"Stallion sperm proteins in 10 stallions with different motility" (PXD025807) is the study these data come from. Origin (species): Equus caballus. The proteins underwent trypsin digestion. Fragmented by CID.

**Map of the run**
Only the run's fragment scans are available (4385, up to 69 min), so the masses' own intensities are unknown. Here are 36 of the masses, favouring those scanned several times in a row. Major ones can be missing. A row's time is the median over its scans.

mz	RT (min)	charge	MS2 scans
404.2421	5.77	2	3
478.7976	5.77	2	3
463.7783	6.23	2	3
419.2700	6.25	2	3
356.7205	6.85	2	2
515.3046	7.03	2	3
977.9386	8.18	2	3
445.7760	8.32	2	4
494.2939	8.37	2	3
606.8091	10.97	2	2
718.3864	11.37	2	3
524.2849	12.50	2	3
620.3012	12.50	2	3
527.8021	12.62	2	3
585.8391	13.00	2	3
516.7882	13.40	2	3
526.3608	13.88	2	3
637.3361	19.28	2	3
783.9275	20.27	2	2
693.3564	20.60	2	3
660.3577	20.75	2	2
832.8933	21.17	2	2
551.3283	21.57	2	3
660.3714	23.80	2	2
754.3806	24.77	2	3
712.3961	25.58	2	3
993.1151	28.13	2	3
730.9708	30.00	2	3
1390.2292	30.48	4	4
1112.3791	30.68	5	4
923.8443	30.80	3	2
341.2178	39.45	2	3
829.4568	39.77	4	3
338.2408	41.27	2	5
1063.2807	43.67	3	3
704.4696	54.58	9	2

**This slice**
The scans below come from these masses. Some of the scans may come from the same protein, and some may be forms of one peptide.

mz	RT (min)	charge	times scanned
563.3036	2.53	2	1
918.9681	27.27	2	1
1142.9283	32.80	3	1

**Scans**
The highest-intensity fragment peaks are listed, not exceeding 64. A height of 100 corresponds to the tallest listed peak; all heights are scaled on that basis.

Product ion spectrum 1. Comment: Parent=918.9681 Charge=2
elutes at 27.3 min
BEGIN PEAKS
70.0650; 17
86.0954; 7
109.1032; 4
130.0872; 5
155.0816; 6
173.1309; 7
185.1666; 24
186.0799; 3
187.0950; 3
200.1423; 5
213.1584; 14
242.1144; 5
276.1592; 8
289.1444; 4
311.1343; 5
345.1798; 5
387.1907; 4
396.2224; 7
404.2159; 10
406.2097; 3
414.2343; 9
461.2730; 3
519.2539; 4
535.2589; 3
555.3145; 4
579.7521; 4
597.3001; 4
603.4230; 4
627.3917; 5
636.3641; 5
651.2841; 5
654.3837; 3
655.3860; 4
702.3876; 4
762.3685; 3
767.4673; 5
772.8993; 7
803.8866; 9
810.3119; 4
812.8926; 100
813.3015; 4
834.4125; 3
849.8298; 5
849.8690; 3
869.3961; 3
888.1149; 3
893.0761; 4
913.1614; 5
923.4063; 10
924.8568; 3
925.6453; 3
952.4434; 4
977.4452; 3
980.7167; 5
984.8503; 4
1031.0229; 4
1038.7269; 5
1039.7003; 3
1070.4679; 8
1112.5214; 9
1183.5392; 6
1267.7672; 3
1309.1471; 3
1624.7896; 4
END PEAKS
Shortlist:
1. VLPGSSILFLC(cam)DMQEK [0.99]
Peak identities:
BEGIN PEAKS
70.0650; 17 (P immonium)
86.0954; 7 (L/I immonium)
109.1032; 4 (none)
130.0872; 5 (y1-NH3)
155.0816; 6 (internal PG)
173.1309; 7 (none)
185.1666; 24 (a2)
186.0799; 3 (none)
187.0950; 3 (none)
200.1423; 5 (none)
213.1584; 14 (b2)
242.1144; 5 (internal PGS)
276.1592; 8 (y2)
289.1444; 4 (none)
311.1343; 5 (none)
345.1798; 5 (internal GSSI)
387.1907; 4 (y3-NH3)
396.2224; 7 (none)
404.2159; 10 (y3)
406.2097; 3 (none)
414.2343; 9 (none)
461.2730; 3 (none)
519.2539; 4 (none)
535.2589; 3 (y4)
555.3145; 4 (internal PGSSIL)
579.7521; 4 (none)
597.3001; 4 (none)
603.4230; 4 (none)
627.3917; 5 (none)
636.3641; 5 (b7-H2O)
651.2841; 5 (none)
654.3837; 3 (b7)
655.3860; 4 (none)
702.3876; 4 (none)
762.3685; 3 (none)
767.4673; 5 (b8)
772.8993; 7 (none)
803.8866; 9 (y14-H2O(2+))
810.3119; 4 (y6)
812.8926; 100 (y14(2+))
813.3015; 4 (none)
834.4125; 3 (none)
849.8298; 5 (none)
849.8690; 3 (none)
869.3961; 3 (none)
888.1149; 3 (none)
893.0761; 4 (none)
913.1614; 5 (none)
923.4063; 10 (y7)
924.8568; 3 (none)
925.6453; 3 (none)
952.4434; 4 (none)
977.4452; 3 (none)
980.7167; 5 (none)
984.8503; 4 (none)
1031.0229; 4 (none)
1038.7269; 5 (none)
1039.7003; 3 (none)
1070.4679; 8 (y8)
1112.5214; 9 (none)
1183.5392; 6 (y9)
1267.7672; 3 (none)
1309.1471; 3 (none)
1624.7896; 4 (y14)
END PEAKS

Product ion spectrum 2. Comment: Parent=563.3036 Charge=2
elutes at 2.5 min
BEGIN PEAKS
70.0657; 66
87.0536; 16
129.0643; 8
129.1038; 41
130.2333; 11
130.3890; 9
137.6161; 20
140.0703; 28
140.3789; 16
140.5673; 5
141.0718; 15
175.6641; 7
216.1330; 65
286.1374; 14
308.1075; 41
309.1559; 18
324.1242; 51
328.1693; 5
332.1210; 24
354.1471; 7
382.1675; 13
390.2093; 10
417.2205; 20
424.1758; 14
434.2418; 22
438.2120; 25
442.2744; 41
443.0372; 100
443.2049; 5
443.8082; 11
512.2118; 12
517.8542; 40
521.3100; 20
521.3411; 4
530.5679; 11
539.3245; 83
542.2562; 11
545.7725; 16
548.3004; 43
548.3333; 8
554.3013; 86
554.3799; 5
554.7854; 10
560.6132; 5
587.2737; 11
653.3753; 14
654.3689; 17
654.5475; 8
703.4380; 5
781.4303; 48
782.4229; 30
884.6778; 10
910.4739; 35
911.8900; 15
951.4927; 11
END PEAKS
Shortlist:
1. SKEQNPPGLR [0.99]
Peak identities:
BEGIN PEAKS
70.0657; 66 (P immonium)
87.0536; 16 (N immonium)
129.0643; 8 (none)
129.1038; 41 (none)
130.2333; 11 (none)
130.3890; 9 (none)
137.6161; 20 (none)
140.0703; 28 (none)
140.3789; 16 (none)
140.5673; 5 (none)
141.0718; 15 (none)
175.6641; 7 (none)
216.1330; 65 (b2)
286.1374; 14 (none)
308.1075; 41 (none)
309.1559; 18 (internal NPP)
324.1242; 51 (none)
328.1693; 5 (none)
332.1210; 24 (none)
354.1471; 7 (none)
382.1675; 13 (none)
390.2093; 10 (none)
417.2205; 20 (none)
424.1758; 14 (none)
434.2418; 22 (none)
438.2120; 25 (none)
442.2744; 41 (y4)
443.0372; 100 (none)
443.2049; 5 (none)
443.8082; 11 (none)
512.2118; 12 (none)
517.8542; 40 (none)
521.3100; 20 (none)
521.3411; 4 (none)
530.5679; 11 (none)
539.3245; 83 (y5)
542.2562; 11 (none)
545.7725; 16 (none)
548.3004; 43 (none)
548.3333; 8 (none)
554.3013; 86 (p-H2O(2+))
554.3799; 5 (none)
554.7854; 10 (p-NH3(2+))
560.6132; 5 (none)
587.2737; 11 (b5)
653.3753; 14 (y6)
654.3689; 17 (none)
654.5475; 8 (none)
703.4380; 5 (none)
781.4303; 48 (y7)
782.4229; 30 (none)
884.6778; 10 (none)
910.4739; 35 (y8)
911.8900; 15 (none)
951.4927; 11 (b9)
END PEAKS

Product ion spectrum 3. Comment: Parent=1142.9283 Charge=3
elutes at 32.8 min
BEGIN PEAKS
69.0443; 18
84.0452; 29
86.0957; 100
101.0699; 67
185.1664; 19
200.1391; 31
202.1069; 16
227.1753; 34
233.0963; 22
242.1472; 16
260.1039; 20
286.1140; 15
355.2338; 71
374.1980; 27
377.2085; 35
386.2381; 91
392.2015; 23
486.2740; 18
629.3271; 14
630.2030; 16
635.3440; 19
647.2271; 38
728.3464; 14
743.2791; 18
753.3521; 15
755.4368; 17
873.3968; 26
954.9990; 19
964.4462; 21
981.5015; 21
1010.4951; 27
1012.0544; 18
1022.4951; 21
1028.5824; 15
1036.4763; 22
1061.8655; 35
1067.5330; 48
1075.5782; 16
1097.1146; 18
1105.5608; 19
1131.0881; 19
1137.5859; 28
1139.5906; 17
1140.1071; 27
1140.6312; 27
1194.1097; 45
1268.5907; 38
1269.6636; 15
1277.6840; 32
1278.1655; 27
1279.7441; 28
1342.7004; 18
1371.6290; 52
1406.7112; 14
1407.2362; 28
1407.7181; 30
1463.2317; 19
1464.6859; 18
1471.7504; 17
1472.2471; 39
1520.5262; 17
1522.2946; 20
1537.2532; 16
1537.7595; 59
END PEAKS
Shortlist:
1. ILQMEEEYIQQLC(cam)EDIIHLKPDVVITEK [0.90]
Peak identities:
BEGIN PEAKS
69.0443; 18 (none)
84.0452; 29 (E-H2O immonium)
86.0957; 100 (L/I immonium)
101.0699; 67 (Q immonium)
185.1664; 19 (none)
200.1391; 31 (none)
202.1069; 16 (none)
227.1753; 34 (b2)
233.0963; 22 (none)
242.1472; 16 (none)
260.1039; 20 (none)
286.1140; 15 (none)
355.2338; 71 (b3)
374.1980; 27 (none)
377.2085; 35 (y3)
386.2381; 91 (none)
392.2015; 23 (none)
486.2740; 18 (b4)
629.3271; 14 (none)
630.2030; 16 (none)
635.3440; 19 (none)
647.2271; 38 (none)
728.3464; 14 (none)
743.2791; 18 (none)
753.3521; 15 (none)
755.4368; 17 (none)
873.3968; 26 (b7)
954.9990; 19 (y16(2+))
964.4462; 21 (none)
981.5015; 21 (none)
1010.4951; 27 (none)
1012.0544; 18 (none)
1022.4951; 21 (none)
1028.5824; 15 (y9)
1036.4763; 22 (b8)
1061.8655; 35 (none)
1067.5330; 48 (y26(3+))
1075.5782; 16 (y18(2+))
1097.1146; 18 (none)
1105.5608; 19 (none)
1131.0881; 19 (y19-NH3(2+))
1137.5859; 28 (none)
1139.5906; 17 (y19(2+))
1140.1071; 27 (none)
1140.6312; 27 (none)
1194.1097; 45 (none)
1268.5907; 38 (none)
1269.6636; 15 (none)
1277.6840; 32 (y21(2+))
1278.1655; 27 (none)
1279.7441; 28 (none)
1342.7004; 18 (none)
1371.6290; 52 (none)
1406.7112; 14 (y23(2+))
1407.2362; 28 (none)
1407.7181; 30 (none)
1463.2317; 19 (none)
1464.6859; 18 (none)
1471.7504; 17 (none)
1472.2471; 39 (none)
1520.5262; 17 (none)
1522.2946; 20 (none)
1537.2532; 16 (none)
1537.7595; 59 (none)
END PEAKS

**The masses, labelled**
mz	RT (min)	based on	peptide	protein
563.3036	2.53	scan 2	SKEQNPPGLR	Family with sequence similarity 209 member B (F6TI23)
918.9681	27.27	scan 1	VLPGSSILFLC(cam)DMQEK	ISOC2
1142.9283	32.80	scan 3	ILQMEEEYIQQLC(cam)EDIIHLKPDVVITEK	CCT3